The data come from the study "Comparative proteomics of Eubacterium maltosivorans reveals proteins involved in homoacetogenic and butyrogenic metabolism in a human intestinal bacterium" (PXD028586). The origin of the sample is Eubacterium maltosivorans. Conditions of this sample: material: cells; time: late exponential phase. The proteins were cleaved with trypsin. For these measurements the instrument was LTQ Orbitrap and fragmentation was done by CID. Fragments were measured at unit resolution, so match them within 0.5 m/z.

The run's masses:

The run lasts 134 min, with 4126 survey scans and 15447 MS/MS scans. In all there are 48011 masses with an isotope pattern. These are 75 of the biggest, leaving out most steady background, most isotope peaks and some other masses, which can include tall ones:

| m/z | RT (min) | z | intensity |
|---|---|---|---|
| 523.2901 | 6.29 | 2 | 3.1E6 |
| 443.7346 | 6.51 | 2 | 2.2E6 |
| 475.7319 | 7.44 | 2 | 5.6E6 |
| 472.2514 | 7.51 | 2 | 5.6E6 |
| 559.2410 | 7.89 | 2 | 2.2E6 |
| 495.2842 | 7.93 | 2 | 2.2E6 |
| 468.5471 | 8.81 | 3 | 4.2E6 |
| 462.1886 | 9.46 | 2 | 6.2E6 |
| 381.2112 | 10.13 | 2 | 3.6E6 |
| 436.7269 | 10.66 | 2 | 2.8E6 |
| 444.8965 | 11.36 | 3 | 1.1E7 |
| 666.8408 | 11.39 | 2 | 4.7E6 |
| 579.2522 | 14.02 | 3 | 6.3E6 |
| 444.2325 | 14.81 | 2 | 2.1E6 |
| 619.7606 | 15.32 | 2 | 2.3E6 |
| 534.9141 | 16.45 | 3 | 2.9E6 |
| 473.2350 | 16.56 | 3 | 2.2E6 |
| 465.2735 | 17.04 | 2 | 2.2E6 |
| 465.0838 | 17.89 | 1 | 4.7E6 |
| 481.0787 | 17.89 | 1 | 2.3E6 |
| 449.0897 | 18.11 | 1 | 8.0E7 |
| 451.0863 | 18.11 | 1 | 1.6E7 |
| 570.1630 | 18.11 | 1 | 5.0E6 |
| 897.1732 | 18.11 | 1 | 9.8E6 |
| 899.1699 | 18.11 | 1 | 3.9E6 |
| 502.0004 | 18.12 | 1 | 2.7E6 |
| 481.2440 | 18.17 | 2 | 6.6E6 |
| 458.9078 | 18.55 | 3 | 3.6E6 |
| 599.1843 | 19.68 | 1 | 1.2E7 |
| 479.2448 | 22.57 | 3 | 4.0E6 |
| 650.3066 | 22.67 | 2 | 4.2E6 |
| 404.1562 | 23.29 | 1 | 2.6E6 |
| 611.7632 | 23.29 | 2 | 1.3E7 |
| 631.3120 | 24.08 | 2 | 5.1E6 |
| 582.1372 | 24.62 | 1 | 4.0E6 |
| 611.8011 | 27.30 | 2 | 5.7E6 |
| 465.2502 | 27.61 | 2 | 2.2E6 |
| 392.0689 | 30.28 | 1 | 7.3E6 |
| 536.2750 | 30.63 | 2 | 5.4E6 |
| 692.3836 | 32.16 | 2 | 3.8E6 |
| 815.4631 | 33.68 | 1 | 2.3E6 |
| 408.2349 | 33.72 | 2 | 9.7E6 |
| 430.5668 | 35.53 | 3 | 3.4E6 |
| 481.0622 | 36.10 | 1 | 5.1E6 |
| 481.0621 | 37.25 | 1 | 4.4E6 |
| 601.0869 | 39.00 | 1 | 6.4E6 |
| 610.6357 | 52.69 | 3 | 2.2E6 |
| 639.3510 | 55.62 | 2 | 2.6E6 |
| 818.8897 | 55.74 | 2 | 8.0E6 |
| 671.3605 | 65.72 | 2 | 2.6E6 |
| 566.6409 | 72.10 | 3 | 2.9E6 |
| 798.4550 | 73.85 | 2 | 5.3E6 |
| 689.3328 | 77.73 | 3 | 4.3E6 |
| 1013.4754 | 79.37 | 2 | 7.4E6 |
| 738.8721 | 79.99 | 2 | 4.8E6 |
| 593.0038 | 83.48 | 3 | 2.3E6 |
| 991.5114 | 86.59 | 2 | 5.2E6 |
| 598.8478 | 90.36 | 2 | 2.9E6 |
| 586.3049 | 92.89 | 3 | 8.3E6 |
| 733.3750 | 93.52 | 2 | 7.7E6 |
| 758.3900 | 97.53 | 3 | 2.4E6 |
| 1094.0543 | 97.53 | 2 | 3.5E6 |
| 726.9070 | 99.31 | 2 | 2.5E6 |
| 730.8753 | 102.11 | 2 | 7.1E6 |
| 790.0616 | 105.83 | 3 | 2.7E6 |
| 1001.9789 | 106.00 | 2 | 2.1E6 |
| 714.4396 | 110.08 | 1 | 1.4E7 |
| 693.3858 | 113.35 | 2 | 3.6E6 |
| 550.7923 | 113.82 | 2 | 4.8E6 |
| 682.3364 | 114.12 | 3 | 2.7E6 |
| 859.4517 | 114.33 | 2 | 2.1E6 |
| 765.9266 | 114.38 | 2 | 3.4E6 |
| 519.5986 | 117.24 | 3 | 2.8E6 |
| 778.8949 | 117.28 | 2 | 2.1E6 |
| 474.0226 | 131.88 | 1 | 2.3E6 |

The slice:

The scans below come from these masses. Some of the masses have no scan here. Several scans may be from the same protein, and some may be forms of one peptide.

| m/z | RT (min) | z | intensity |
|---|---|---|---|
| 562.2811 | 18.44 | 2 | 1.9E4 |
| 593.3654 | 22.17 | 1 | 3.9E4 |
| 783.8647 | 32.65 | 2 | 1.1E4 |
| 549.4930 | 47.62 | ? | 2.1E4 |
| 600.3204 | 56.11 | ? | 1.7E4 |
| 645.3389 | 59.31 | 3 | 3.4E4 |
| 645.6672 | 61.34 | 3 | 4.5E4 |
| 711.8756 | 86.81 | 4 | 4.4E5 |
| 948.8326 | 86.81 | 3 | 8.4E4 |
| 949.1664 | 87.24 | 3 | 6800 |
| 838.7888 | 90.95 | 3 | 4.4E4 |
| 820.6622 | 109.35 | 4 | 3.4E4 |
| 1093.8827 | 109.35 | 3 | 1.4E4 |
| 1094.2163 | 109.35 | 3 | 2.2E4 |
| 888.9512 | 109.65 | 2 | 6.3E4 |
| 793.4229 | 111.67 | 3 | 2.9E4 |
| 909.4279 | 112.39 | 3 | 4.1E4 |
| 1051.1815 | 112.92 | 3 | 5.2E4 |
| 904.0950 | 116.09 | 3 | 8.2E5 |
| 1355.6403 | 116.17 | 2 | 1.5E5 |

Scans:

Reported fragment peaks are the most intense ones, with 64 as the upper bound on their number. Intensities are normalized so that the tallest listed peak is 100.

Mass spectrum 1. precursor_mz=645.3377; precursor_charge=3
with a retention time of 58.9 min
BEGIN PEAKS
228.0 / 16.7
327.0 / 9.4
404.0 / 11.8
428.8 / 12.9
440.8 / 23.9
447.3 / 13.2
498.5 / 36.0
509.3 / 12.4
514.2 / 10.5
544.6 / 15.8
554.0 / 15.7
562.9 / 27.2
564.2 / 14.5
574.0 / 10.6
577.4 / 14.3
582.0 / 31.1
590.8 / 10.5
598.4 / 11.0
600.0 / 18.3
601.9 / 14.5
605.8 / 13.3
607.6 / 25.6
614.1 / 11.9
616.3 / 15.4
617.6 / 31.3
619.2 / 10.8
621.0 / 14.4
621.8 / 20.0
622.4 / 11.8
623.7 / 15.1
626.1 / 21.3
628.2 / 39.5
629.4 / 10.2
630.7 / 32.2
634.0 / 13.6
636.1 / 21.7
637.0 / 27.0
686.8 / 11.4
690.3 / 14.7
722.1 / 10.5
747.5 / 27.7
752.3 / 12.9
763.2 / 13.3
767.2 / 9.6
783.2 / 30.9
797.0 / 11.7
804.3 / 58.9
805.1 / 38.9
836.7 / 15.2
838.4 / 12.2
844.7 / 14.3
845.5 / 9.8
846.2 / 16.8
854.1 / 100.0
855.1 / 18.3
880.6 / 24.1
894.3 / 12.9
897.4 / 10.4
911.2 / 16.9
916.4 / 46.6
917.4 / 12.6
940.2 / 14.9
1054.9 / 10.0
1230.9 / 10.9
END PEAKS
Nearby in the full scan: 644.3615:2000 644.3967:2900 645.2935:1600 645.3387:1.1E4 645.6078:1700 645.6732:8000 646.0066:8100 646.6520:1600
Putative IDs:
* LNVNGGAIALGHPVGASGC[Propionamide]R, probability 99%
From: Acetyl-CoA acetyltransferase (CPZ25_015195, A0A4V1GMA6)
Fragment annotation:
854.1,y18²⁺
804.3,y17²⁺
498.5,y16³⁺
747.5,y16²⁺
562.9,y11²⁺
607.6,b13²⁺ or y19³⁺
880.6,b19²⁺
626.1,b7
911.2,y19²⁺
228.0,b2
690.3,y14²⁺
621.0,y6
598.4,y12²⁺
327.0,b3

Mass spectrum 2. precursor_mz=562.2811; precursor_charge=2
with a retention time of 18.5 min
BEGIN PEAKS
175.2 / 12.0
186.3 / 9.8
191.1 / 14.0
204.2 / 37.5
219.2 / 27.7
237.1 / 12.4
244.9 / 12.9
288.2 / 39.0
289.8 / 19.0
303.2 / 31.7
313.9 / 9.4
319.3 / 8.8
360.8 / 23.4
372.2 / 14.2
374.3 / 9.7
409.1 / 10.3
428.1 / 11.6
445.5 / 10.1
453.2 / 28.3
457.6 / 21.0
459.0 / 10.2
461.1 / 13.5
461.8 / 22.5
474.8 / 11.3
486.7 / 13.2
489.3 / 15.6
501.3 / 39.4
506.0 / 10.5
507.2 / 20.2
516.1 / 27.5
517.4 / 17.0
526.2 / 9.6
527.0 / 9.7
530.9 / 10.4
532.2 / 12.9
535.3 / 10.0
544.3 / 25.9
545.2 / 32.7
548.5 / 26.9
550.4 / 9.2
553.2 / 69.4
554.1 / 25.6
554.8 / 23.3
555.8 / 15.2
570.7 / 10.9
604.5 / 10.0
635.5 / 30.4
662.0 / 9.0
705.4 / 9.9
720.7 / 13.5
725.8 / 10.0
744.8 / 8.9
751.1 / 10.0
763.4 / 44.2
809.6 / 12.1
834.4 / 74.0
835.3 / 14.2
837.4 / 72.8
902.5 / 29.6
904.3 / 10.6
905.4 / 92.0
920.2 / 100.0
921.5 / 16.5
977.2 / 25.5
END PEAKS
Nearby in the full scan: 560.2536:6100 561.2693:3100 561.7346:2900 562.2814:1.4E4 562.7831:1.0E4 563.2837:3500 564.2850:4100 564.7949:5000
Putative IDs:
* AFAAQSC[Propionamide]AVGK, probability 99%
From: Acetyl-CoA acetyltransferase (CPZ25_015195, A0A4V1GMA6)
Fragment annotation:
905.4,y9
834.4,y8
553.2,prec-H2O²⁺
763.4,y7
204.2,y2
303.2,y3
635.5,y6
453.2,y9²⁺
219.2,b2
548.5,y5
489.3,b5
835.3,y8 iso1
191.1,a2
527.0,y10²⁺
374.3,y4

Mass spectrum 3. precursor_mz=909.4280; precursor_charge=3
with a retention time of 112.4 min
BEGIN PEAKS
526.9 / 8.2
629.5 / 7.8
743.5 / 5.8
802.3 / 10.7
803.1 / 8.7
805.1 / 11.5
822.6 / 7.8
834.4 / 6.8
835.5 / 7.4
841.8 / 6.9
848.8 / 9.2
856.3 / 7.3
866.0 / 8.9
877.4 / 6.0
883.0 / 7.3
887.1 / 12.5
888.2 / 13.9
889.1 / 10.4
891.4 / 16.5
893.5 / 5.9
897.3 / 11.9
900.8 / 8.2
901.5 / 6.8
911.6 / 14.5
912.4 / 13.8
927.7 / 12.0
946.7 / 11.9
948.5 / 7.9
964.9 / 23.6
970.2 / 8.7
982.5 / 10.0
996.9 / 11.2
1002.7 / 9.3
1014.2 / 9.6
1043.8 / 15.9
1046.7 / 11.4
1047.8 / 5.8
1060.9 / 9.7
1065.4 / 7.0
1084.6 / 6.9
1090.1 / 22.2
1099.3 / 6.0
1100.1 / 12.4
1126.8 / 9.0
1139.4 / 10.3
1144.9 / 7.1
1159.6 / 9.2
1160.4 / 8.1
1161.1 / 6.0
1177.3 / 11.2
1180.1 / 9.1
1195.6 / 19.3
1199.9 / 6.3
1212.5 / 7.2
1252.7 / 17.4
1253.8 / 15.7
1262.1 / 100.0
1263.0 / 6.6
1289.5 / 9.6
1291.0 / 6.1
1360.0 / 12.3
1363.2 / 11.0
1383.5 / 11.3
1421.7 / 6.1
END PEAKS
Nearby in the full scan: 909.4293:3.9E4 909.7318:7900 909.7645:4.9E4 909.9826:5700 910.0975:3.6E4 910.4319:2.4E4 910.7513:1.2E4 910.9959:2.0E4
Putative IDs:
* AGLTIDDM[Oxidation]DLVEANEAFAAQSC[Propionamide]AVGK, probability 60%
* anything else, probability 40%
From: Acetyl-CoA acetyltransferase (CPZ25_015195, A0A4V1GMA6), if the peptide is right
Fragment annotation:
1262.1,b24²⁺
1090.1,b21²⁺
1252.7,y12
1253.8,y12 iso1
911.6,b17²⁺
1046.7,b20²⁺
1177.3,b22²⁺
802.3,b15²⁺
982.5,b19²⁺
1289.5,b12
526.9,y10²⁺
948.5,b9
1212.5,b23²⁺
834.4,y8

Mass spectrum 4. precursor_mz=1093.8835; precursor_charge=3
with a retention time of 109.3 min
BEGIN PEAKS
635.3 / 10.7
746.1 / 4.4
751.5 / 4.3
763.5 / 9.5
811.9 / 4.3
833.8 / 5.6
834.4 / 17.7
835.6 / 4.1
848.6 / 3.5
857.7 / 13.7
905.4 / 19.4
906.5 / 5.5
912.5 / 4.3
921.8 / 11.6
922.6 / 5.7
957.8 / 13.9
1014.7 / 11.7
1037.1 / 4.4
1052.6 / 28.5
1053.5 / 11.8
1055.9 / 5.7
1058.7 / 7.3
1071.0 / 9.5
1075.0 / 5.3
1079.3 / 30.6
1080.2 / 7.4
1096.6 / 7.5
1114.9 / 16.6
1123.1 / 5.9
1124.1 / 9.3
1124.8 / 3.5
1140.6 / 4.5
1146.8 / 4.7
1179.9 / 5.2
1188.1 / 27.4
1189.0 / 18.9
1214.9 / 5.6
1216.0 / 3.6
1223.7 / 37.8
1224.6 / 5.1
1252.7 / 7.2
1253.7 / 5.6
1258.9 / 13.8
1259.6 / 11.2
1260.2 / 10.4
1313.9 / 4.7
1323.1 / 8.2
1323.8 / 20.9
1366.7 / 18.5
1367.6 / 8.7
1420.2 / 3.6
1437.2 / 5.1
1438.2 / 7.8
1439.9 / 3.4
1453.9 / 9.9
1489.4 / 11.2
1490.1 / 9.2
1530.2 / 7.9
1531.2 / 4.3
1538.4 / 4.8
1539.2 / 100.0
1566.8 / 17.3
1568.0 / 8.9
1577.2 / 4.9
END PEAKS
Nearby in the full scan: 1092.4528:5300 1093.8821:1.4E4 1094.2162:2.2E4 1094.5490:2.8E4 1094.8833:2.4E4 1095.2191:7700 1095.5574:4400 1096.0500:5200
Against scan 2, this peptide measures about 2156.08 Da heavier. The peaks in common include scan 2's y6, y7, y8 and y9.
Putative IDs:
* KALEKAGLTIDDMDLVEANEAFAAQSC[Propionamide]AVGK, probability 99%
From: Acetyl-CoA acetyltransferase (CPZ25_015195, A0A4V1GMA6)
Fragment annotation:
1539.2,b29²⁺
1223.7,b23²⁺
1079.3,b20²⁺
1052.6,y10
1188.1,b22²⁺
905.4,y9
1366.7,y13 or b26²⁺
834.4,y8
1566.8,y15
1114.9,b21²⁺
957.8,b18²⁺
857.7,b16²⁺
1053.5,y10 iso1
1014.7,b19²⁺
921.8,b17²⁺
1259.6,b24²⁺
1489.4,b28²⁺
635.3,y6
1453.9,b27²⁺
763.5,y7
1568.0,y15 iso1
1323.1,b25²⁺
1252.7,y12
1253.7,y12 iso1
906.5,y9 iso1
1140.6,b11
751.5,b14²⁺
912.5,b9
835.6,y8 iso1

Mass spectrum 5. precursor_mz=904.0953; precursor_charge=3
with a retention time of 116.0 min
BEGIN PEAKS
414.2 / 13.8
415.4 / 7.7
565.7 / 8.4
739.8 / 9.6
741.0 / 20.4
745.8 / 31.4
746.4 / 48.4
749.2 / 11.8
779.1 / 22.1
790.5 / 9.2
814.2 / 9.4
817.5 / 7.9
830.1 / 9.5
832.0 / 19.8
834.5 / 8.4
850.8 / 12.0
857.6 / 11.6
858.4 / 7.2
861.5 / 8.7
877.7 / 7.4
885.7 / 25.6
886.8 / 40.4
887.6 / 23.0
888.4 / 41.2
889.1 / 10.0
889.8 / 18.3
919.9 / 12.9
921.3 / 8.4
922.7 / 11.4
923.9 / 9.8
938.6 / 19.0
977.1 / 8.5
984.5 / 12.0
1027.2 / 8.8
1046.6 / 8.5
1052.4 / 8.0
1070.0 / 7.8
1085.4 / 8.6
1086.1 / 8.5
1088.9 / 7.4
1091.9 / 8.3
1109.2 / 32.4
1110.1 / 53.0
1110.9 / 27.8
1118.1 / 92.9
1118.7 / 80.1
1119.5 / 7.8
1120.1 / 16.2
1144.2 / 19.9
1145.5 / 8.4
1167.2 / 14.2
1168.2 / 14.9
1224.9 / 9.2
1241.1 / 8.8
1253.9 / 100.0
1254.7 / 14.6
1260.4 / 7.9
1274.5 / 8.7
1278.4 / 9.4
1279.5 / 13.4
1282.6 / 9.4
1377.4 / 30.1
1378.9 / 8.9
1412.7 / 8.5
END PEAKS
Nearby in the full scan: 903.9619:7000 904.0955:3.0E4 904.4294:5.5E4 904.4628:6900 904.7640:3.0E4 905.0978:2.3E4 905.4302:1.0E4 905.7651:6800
Compared with scan 4, this peptide measures about 569.36 Da lighter. Shared peaks include that scan's y8 and y10. Moved by the same mass, divided by the ion's charge: scan 4's b21²⁺ to 830.1 (b16²⁺ here).
Putative IDs:
* AGLTIDDMDLVEANEAFAAQSC[Propionamide]AVGK, probability 60%
* anything else, probability 40%
From: Acetyl-CoA acetyltransferase (CPZ25_015195, A0A4V1GMA6), if the peptide is right
Fragment annotation:
1253.9,b24²⁺
888.4,y9-NH3
889.8,y17²⁺
830.1,b16²⁺
1282.6,b25²⁺ or y24-H2O²⁺
834.5,y8
1052.4,y10

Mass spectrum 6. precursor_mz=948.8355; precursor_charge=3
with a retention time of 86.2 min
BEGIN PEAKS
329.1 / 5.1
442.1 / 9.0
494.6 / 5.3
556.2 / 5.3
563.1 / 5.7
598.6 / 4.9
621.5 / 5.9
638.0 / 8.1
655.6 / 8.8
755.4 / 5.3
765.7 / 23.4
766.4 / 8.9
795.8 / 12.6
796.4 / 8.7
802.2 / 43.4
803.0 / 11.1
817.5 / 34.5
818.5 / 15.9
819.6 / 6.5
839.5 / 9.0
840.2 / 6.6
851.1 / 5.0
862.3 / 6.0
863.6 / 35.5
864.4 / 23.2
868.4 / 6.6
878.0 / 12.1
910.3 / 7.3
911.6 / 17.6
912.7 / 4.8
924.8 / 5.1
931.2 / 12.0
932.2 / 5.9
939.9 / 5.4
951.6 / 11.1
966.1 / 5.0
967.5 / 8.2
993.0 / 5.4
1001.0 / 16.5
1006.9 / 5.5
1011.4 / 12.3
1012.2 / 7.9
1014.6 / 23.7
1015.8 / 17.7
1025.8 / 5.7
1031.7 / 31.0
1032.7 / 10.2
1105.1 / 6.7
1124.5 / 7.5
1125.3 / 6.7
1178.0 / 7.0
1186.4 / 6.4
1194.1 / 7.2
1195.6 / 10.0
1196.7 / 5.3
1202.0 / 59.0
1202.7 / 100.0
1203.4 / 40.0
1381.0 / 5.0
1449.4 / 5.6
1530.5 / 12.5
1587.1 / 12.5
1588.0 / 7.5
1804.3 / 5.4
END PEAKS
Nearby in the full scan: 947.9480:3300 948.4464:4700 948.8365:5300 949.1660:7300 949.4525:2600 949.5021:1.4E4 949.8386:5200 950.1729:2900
Putative IDs:
* TLNIPEDKLNVNGGAIALGHPVGASGC[Propionamide]R, probability 90%
From: Acetyl-CoA acetyltransferase (CPZ25_015195, A0A4V1GMA6)
Fragment annotation:
1202.0,y24²⁺
802.2,y24³⁺
817.5,y8
1031.7,y21²⁺
1014.6,b20²⁺
911.6,b8
818.5,y8 iso1
1011.4,y10
1195.6,y12
839.5,y25³⁺
442.1,b4
766.4,b7-NH3
967.5,y20²⁺
1124.5,y11
621.5,y6
1196.7,y12 iso1
329.1,b3
598.6,y12²⁺
912.7,b8 iso1

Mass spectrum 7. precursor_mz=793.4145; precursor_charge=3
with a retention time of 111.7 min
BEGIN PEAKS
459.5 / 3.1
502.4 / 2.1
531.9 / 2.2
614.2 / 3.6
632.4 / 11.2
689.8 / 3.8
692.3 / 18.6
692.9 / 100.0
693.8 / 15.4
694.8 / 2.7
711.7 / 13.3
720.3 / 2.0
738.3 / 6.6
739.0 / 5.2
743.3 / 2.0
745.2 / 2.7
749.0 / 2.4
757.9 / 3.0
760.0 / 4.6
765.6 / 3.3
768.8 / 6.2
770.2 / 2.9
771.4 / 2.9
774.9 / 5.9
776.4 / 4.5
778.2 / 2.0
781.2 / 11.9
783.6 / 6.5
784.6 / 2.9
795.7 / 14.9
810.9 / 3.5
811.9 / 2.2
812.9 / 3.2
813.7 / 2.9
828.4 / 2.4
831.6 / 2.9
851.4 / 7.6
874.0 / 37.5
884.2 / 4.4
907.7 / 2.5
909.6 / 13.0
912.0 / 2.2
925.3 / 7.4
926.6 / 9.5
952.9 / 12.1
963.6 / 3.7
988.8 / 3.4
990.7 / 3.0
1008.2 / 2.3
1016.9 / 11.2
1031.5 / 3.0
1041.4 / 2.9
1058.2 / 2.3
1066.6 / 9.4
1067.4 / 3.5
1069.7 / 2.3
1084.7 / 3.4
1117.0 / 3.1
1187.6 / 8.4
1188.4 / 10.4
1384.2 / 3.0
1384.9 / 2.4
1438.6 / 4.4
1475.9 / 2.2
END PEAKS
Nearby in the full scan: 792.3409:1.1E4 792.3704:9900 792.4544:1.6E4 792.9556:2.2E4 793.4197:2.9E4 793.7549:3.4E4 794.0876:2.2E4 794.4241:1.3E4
Putative IDs:
* FVVGASAGVDPSIMGVGPIFSSRK, probability 90%
From: Acetyl-CoA acetyltransferase (CPZ25_015195, A0A4V1GMA6)
Fragment annotation:
692.9,b22³⁺
874.0,y17²⁺
795.7,y15²⁺
711.7,y22³⁺
909.6,y18²⁺
952.9,y19²⁺
632.4,b7
1016.9,y21²⁺
1066.6,y22²⁺
988.8,y20²⁺
990.7,y9
1475.9,y14

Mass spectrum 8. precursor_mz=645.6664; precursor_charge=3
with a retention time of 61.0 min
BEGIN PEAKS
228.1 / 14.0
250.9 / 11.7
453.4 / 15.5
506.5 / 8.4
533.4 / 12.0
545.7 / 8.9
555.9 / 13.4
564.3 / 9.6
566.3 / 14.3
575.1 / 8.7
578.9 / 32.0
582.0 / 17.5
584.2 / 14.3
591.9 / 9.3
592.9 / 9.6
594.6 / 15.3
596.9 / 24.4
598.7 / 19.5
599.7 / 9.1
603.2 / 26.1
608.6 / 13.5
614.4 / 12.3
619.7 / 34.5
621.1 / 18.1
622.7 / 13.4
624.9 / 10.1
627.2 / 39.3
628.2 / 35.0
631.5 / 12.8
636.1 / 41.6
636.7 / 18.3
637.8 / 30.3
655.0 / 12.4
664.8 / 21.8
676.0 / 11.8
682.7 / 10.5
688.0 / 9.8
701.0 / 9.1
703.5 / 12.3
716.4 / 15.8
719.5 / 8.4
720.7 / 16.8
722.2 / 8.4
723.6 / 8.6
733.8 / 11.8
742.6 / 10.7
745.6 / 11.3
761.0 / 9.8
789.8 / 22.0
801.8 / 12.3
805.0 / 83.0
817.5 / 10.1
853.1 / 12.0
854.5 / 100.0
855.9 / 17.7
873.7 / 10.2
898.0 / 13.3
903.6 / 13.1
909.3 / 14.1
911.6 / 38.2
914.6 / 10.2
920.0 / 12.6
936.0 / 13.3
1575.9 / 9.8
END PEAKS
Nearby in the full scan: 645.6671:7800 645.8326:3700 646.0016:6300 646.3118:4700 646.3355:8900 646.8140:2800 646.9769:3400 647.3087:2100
Compared with scan 1, the neutral mass is about 0.99 Da heavier. Recurring here: that scan's b2, y6, y12²⁺, y18²⁺ and y19²⁺.
Putative IDs:
* LNVN[Deamidated]GGAIALGHPVGASGC[Propionamide]R, probability 75%
* anything else, probability 25%
From: Acetyl-CoA acetyltransferase (CPZ25_015195, A0A4V1GMA6), if the peptide is right
Fragment annotation:
854.5,y18²⁺
805.0,y17²⁺
627.2,b7
911.6,y19²⁺
603.2,y6-H2O
598.7,y12²⁺
621.1,y6
228.1,b2
608.6,b13²⁺
655.0,y13²⁺
817.5,y8
564.3,y5
506.5,y10²⁺
722.2,b16²⁺ or b8-H2O

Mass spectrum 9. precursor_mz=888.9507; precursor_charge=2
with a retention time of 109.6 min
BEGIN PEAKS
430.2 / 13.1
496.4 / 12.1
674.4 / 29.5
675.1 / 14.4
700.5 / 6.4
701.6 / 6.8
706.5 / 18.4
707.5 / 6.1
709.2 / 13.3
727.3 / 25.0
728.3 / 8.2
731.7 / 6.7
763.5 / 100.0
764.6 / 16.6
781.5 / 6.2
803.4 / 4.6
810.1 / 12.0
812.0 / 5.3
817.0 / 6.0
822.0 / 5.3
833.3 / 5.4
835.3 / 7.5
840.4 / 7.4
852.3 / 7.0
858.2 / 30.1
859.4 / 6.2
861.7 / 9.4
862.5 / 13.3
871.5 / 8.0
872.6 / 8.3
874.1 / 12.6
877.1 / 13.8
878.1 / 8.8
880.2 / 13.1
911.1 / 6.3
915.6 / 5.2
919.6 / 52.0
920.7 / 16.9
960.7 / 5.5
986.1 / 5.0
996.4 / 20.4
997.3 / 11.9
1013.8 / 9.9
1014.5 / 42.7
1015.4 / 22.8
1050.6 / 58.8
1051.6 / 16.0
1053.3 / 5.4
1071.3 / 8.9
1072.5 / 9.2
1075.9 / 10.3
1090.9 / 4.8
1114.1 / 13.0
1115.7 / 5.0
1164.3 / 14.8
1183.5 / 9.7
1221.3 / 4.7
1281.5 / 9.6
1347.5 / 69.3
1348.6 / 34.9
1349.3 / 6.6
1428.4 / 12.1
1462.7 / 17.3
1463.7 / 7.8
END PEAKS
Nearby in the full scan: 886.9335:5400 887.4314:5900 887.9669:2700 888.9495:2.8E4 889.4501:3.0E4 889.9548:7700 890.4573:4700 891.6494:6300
Putative IDs:
* SAGVDPSIMGVGPIFSSR, probability 99%
From: Acetyl-CoA acetyltransferase (CPZ25_015195, A0A4V1GMA6)
Fragment annotation:
763.5,y7
1347.5,y13
1050.6,y10
919.6,y9
1014.5,b11
1348.6,y13 iso1
858.2,b9
674.4,y13²⁺
727.3,b8
1015.4,b11 iso1
996.4,b11-H2O
706.5,y6
1462.7,y14
920.7,y9 iso1
764.6,y7 iso1
1051.6,y10 iso1
709.2,b8-H2O
862.5,y8
880.2,prec-H2O²⁺
430.2,b5
496.4,y4
810.1,y16²⁺
997.3,b11-H2O iso1
1281.5,b14
1071.3,b12
728.3,b8 iso1
1463.7,y14 iso1
840.4,b9-H2O
781.5,y15²⁺
859.4,b9 iso1
707.5,y6 iso1
1053.3,b12-H2O
915.6,b10

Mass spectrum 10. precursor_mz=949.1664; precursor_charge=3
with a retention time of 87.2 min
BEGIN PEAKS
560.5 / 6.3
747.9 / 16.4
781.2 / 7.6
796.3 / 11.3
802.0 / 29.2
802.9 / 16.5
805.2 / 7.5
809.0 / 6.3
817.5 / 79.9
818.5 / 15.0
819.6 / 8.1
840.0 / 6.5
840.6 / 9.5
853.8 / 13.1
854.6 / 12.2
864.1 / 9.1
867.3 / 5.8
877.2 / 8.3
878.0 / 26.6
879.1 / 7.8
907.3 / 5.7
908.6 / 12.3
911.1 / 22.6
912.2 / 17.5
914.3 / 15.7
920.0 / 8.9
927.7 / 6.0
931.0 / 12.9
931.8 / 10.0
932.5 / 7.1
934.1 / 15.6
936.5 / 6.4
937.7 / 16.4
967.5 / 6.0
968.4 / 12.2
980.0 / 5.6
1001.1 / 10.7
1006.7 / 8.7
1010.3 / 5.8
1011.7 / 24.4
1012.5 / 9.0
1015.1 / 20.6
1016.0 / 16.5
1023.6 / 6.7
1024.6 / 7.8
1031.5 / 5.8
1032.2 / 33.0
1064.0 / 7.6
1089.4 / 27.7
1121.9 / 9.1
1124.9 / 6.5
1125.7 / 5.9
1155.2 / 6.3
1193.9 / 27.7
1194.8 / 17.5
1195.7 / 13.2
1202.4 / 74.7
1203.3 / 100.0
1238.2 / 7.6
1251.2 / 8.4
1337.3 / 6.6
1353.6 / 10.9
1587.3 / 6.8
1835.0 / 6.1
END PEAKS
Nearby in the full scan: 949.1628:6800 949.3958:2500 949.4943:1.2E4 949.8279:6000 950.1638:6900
Putative IDs:
* TLNIPEDKLNVN[Deamidated]GGAIALGHPVGASGC[Propionamide]R, probability 40%
* TLNIPEDKLN[Deamidated]VNGGAIALGHPVGASGC[Propionamide]R, probability 5%
* anything else, probability 55%
These differ only in where the modification sits.
From: Acetyl-CoA acetyltransferase (CPZ25_015195, A0A4V1GMA6), if the peptide is right
Fragment annotation (best match):
817.5,y8
1202.4,y24²⁺
1032.2,y21²⁺
1193.9,y24-H2O²⁺
878.0,y26³⁺
1011.7,y10
1015.1,b20²⁺
937.7,b19-H2O²⁺
818.5,y8 iso1
968.4,y20²⁺
1024.6,b9
1064.0,b21²⁺
805.2,y17²⁺
840.0,y25³⁺
936.5,y9-H2O
1835.0,b18

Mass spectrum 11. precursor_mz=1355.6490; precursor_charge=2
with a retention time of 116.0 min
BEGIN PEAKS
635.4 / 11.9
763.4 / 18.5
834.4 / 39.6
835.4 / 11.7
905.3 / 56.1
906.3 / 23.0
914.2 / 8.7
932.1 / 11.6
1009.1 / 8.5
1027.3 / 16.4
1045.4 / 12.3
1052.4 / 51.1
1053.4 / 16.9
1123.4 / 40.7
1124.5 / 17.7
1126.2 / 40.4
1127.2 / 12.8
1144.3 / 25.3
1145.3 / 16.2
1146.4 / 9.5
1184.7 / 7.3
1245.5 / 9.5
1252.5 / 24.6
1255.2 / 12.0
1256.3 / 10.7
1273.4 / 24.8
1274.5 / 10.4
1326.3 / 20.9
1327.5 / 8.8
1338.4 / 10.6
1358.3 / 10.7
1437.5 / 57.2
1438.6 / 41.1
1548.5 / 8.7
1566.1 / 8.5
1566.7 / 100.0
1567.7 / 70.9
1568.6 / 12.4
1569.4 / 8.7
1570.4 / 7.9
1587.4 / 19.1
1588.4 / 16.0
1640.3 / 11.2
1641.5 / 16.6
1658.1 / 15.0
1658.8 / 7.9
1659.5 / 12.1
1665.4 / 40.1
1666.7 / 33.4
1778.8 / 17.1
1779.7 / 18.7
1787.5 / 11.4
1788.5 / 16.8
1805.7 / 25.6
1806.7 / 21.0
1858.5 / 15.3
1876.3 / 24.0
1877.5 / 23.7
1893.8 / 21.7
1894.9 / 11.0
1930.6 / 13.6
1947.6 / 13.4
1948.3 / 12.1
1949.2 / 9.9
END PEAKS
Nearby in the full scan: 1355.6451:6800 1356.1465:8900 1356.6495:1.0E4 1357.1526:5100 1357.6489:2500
Against scan 4, the neutral mass is about 569.35 Da lighter. Shared peaks include scan 4's y6, y7, y8, y9, y10, y12 and y15.
Putative IDs:
* AGLTIDDMDLVEANEAFAAQSC[Propionamide]AVGK, probability 99%
From: Acetyl-CoA acetyltransferase (CPZ25_015195, A0A4V1GMA6)
Fragment annotation:
1566.7,y15
1567.7,y15 iso1
1437.5,y14
905.3,y9
1052.4,y10
1438.6,y14 iso1
1123.4,y11
1665.4,y16
834.4,y8
1805.7,b17
1144.3,b11
1273.4,b12
1252.5,y12
906.3,y9 iso1
1893.8,y18
1806.7,b17 iso1
1587.4,b15
1779.7,y17 iso1
763.4,y7
1124.5,y11 iso1
1778.8,y17
1053.4,y10 iso1
1641.5,b16-NH3
1027.3,b10-H2O
1145.3,b11 iso1
1588.4,b15 iso1
1045.4,b10
635.4,y6
835.4,y8 iso1
932.1,b9
1894.9,y18 iso1
1274.5,b12 iso1
1245.5,a12
914.2,b9-H2O
1548.5,y15-H2O
1184.7,y22²⁺

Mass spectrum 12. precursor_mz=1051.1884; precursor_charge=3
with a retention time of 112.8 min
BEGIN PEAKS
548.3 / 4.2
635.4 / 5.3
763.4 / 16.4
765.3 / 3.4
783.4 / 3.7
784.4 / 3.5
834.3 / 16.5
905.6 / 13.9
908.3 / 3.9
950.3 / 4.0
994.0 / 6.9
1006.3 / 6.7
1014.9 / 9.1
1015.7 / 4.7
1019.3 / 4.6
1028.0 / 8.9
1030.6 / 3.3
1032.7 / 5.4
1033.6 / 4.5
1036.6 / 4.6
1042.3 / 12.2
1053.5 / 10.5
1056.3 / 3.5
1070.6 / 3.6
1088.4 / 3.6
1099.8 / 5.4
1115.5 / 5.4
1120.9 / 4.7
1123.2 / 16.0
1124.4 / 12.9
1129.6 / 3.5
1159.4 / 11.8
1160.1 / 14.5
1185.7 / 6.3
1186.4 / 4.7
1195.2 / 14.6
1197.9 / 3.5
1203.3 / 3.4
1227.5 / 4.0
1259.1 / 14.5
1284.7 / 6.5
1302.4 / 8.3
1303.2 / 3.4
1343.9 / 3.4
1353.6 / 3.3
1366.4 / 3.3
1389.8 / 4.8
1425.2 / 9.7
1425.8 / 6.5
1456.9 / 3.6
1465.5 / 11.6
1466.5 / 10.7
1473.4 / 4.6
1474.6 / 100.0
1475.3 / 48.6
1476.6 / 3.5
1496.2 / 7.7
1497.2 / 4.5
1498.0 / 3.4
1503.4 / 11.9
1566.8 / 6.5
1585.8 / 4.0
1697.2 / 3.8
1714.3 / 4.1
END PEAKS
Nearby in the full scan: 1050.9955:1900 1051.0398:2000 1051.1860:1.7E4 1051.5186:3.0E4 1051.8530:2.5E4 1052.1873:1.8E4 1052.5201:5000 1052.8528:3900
Relative to scan 4, the neutral mass is about 128.09 Da lighter. Recurring here: that scan's y6, y7, y8, y9 and y15. Shifted by that mass, divided by the ion's charge: scan 4's b20²⁺ to 1014.9 (b19²⁺ here), b23²⁺ to 1160.1 (b22²⁺ here), b24²⁺ to 1195.2 (b23²⁺ here), b25²⁺ to 1259.1 (b24²⁺ here), b27²⁺ to 1389.8 (b26²⁺ here).
Putative IDs:
* ALEKAGLTIDDMDLVEANEAFAAQSC[Propionamide]AVGK, probability 99%
From: Acetyl-CoA acetyltransferase (CPZ25_015195, A0A4V1GMA6)
Fragment annotation:
1474.6,b28²⁺
834.3,y8
763.4,y7
1195.2,b23²⁺
1160.1,b22²⁺
1259.1,b24²⁺
905.6,y9
1503.4,b29²⁺
1425.2,b27²⁺
1014.9,b19²⁺
1028.0,y29³⁺
1302.4,b25²⁺
1566.8,y15
635.4,y6
1389.8,b26²⁺
548.3,y5
1585.8,b15
1070.6,y20²⁺

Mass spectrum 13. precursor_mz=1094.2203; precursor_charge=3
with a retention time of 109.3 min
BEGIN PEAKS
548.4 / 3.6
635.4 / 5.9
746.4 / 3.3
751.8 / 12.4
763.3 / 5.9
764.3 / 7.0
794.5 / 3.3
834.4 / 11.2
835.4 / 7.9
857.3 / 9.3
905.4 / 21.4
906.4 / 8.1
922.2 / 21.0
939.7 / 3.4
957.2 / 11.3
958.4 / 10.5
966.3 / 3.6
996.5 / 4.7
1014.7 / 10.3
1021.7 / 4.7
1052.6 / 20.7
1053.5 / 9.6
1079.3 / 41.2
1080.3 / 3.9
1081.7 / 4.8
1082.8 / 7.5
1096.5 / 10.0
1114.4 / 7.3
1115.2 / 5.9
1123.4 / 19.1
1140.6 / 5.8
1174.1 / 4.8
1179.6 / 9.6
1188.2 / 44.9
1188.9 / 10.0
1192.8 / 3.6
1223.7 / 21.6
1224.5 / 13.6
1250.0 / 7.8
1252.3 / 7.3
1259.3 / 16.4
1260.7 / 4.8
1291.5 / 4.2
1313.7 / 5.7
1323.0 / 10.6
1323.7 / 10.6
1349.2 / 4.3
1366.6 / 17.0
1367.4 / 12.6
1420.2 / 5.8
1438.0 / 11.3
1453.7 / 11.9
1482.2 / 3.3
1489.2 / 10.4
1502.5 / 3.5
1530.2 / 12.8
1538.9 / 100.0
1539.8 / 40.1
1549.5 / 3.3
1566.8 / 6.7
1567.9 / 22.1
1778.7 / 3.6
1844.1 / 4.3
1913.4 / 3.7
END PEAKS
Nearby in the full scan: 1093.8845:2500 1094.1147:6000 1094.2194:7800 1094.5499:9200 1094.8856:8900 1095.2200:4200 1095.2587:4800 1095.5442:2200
Putative IDs:
* KALEKAGLTIDDMDLVEANEAFAAQSC[Propionamide]AVGK with an M+1 precursor, probability 99%
From: Acetyl-CoA acetyltransferase (CPZ25_015195, A0A4V1GMA6)
Fragment annotation:
1538.9,b29²⁺
1188.2,b22²⁺
1079.3,b20²⁺
1223.7,b23²⁺
905.4,y9
922.2,b17²⁺
1052.6,y10
1123.4,y11
1366.6,y13
1259.3,b24²⁺
1530.2,b29-NH3²⁺ or b29-H2O²⁺
1367.4,y13 iso1
751.8,b14²⁺
1453.7,b27²⁺
834.4,y8
1323.0,b25²⁺
1489.2,b28²⁺
1014.7,b19²⁺
1179.6,b22-NH3²⁺ or b22-H2O²⁺
1053.5,y10 iso1
857.3,b16²⁺
906.4,y9 iso1
1114.4,b21²⁺
1566.8,y15
635.4,y6
763.3,y7
1140.6,b11
1291.5,y24²⁺
548.4,y5
1778.7,y17
794.5,b8-NH3
746.4,y7-NH3

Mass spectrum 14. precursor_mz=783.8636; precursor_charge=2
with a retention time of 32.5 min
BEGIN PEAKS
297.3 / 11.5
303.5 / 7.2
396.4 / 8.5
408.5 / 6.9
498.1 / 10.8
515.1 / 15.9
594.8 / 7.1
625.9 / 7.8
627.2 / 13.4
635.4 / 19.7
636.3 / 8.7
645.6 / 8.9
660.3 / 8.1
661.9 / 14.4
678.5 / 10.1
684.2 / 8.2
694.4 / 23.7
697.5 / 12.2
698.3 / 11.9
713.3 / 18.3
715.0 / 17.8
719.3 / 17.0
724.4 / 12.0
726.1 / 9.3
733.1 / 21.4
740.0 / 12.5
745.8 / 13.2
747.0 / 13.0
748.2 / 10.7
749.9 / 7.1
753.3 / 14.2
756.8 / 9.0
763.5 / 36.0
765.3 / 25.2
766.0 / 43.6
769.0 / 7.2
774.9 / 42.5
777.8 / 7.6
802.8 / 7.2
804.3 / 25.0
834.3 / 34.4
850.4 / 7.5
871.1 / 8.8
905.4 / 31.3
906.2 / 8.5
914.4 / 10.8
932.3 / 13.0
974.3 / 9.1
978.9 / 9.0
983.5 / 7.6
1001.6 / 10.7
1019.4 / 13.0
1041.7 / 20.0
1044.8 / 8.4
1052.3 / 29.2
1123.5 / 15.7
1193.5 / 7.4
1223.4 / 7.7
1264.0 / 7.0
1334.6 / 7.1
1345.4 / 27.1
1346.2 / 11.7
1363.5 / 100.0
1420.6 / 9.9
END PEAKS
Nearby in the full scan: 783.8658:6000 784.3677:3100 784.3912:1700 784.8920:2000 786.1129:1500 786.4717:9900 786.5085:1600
Relative to scan 2, this peptide measures about 443.16 Da heavier. Recurring here: that scan's y6, y7, y8 and y9. Moved by the same mass: scan 2's b5 to 932.3 (b9 here).
Putative IDs:
* EANEAFAAQSC[Propionamide]AVGK, probability 99%
From: Acetyl-CoA acetyltransferase (CPZ25_015195, A0A4V1GMA6)
Fragment annotation:
1363.5,b13
774.9,prec-H2O²⁺
763.5,y7
834.3,y8
905.4,y9
1052.3,y10
1345.4,b13-H2O
804.3,b8
733.1,b7
635.4,y6
719.3,y14²⁺
515.1,b5
1123.5,y11
1019.4,b10
932.3,b9
1346.2,b13-H2O iso1
498.1,b5-NH3
914.4,b9-H2O
1420.6,b14
636.3,y6 iso1
906.2,y9 iso1
1193.5,b11
408.5,y8-H2O²⁺

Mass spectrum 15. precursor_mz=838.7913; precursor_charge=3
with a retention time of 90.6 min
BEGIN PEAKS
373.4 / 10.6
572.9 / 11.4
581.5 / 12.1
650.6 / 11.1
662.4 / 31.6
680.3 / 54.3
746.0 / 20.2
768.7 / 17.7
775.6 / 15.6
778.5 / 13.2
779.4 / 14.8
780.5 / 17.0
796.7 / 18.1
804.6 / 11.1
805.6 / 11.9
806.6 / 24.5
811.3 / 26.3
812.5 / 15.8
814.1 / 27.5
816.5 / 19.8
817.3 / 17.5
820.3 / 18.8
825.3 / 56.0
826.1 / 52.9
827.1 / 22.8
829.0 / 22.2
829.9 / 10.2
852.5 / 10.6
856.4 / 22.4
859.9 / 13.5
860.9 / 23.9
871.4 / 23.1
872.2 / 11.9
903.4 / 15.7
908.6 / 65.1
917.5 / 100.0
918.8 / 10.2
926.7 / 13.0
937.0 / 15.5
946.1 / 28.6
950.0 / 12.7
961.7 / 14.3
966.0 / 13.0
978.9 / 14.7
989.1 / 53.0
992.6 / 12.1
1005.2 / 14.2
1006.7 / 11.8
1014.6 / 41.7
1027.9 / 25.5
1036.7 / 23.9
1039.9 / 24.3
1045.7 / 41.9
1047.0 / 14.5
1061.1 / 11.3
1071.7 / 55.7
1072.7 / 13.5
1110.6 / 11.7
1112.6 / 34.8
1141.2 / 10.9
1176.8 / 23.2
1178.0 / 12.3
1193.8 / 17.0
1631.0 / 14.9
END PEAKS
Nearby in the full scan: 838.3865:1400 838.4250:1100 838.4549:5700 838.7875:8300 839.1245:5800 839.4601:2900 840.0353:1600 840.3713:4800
Putative IDs:
* TLNIPEDKLNVNGGAIALGHPVGASG, probability 90%
From: Acetyl-CoA acetyltransferase (CPZ25_015195, A0A4V1GMA6)
Fragment annotation:
917.5,b18²⁺
908.6,b18-H2O²⁺
825.3,b16²⁺
1014.6,b20²⁺
1112.6,b22²⁺
946.1,b19²⁺
814.1,b25³⁺
860.9,b17²⁺
1176.8,b24²⁺
746.0,y17²⁺
816.5,b16-H2O²⁺
937.0,b19-H2O²⁺
1110.6,a10
1141.2,b23²⁺

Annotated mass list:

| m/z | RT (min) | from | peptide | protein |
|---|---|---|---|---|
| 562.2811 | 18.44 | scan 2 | AFAAQSC[Propionamide]AVGK | Acetyl-CoA acetyltransferase (A0A4V1GMA6) |
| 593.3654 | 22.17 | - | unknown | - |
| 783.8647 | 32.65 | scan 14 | EANEAFAAQSC[Propionamide]AVGK | Acetyl-CoA acetyltransferase (A0A4V1GMA6) |
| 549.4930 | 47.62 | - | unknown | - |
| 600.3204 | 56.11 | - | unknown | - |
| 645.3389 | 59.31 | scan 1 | LNVNGGAIALGHPVGASGC[Propionamide]R | Acetyl-CoA acetyltransferase (A0A4V1GMA6) |
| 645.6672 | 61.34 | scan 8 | LNVN[Deamidated]GGAIALGHPVGASGC[Propionamide]R (uncertain) | Acetyl-CoA acetyltransferase (A0A4V1GMA6), if the peptide is right |
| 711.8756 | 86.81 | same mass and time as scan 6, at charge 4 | TLNIPEDKLNVNGGAIALGHPVGASGC[Propionamide]R | Acetyl-CoA acetyltransferase (A0A4V1GMA6) |
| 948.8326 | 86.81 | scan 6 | TLNIPEDKLNVNGGAIALGHPVGASGC[Propionamide]R | Acetyl-CoA acetyltransferase (A0A4V1GMA6) |
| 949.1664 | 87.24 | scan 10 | TLNIPEDKLNVN[Deamidated]GGAIALGHPVGASGC[Propionamide]R (only a guess) | Acetyl-CoA acetyltransferase (A0A4V1GMA6), if the peptide is right |
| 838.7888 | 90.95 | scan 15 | TLNIPEDKLNVNGGAIALGHPVGASG | Acetyl-CoA acetyltransferase (A0A4V1GMA6) |
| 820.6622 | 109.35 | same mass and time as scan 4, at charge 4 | KALEKAGLTIDDMDLVEANEAFAAQSC[Propionamide]AVGK | Acetyl-CoA acetyltransferase (A0A4V1GMA6) |
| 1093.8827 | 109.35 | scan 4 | KALEKAGLTIDDMDLVEANEAFAAQSC[Propionamide]AVGK | Acetyl-CoA acetyltransferase (A0A4V1GMA6) |
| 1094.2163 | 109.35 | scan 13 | KALEKAGLTIDDMDLVEANEAFAAQSC[Propionamide]AVGK with an M+1 precursor | Acetyl-CoA acetyltransferase (A0A4V1GMA6) |
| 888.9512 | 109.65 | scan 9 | SAGVDPSIMGVGPIFSSR | Acetyl-CoA acetyltransferase (A0A4V1GMA6) |
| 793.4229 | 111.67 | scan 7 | FVVGASAGVDPSIMGVGPIFSSRK | Acetyl-CoA acetyltransferase (A0A4V1GMA6) |
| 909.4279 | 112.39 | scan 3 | AGLTIDDM[Oxidation]DLVEANEAFAAQSC[Propionamide]AVGK (uncertain) | Acetyl-CoA acetyltransferase (A0A4V1GMA6), if the peptide is right |
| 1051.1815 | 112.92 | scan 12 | ALEKAGLTIDDMDLVEANEAFAAQSC[Propionamide]AVGK | Acetyl-CoA acetyltransferase (A0A4V1GMA6) |
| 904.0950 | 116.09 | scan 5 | AGLTIDDMDLVEANEAFAAQSC[Propionamide]AVGK (uncertain) | Acetyl-CoA acetyltransferase (A0A4V1GMA6), if the peptide is right |
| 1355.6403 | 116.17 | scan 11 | AGLTIDDMDLVEANEAFAAQSC[Propionamide]AVGK | Acetyl-CoA acetyltransferase (A0A4V1GMA6) |

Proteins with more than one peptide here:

- Scans 1, 2, 4, 6, 7, 9, 11, 12, 13, 14 and 15: 10 peptides of Acetyl-CoA acetyltransferase (CPZ25_015195, A0A4V1GMA6). These scans cover residues 276-357 of its 393 residues. Scans 3, 5, 8 and 10 may belong here too.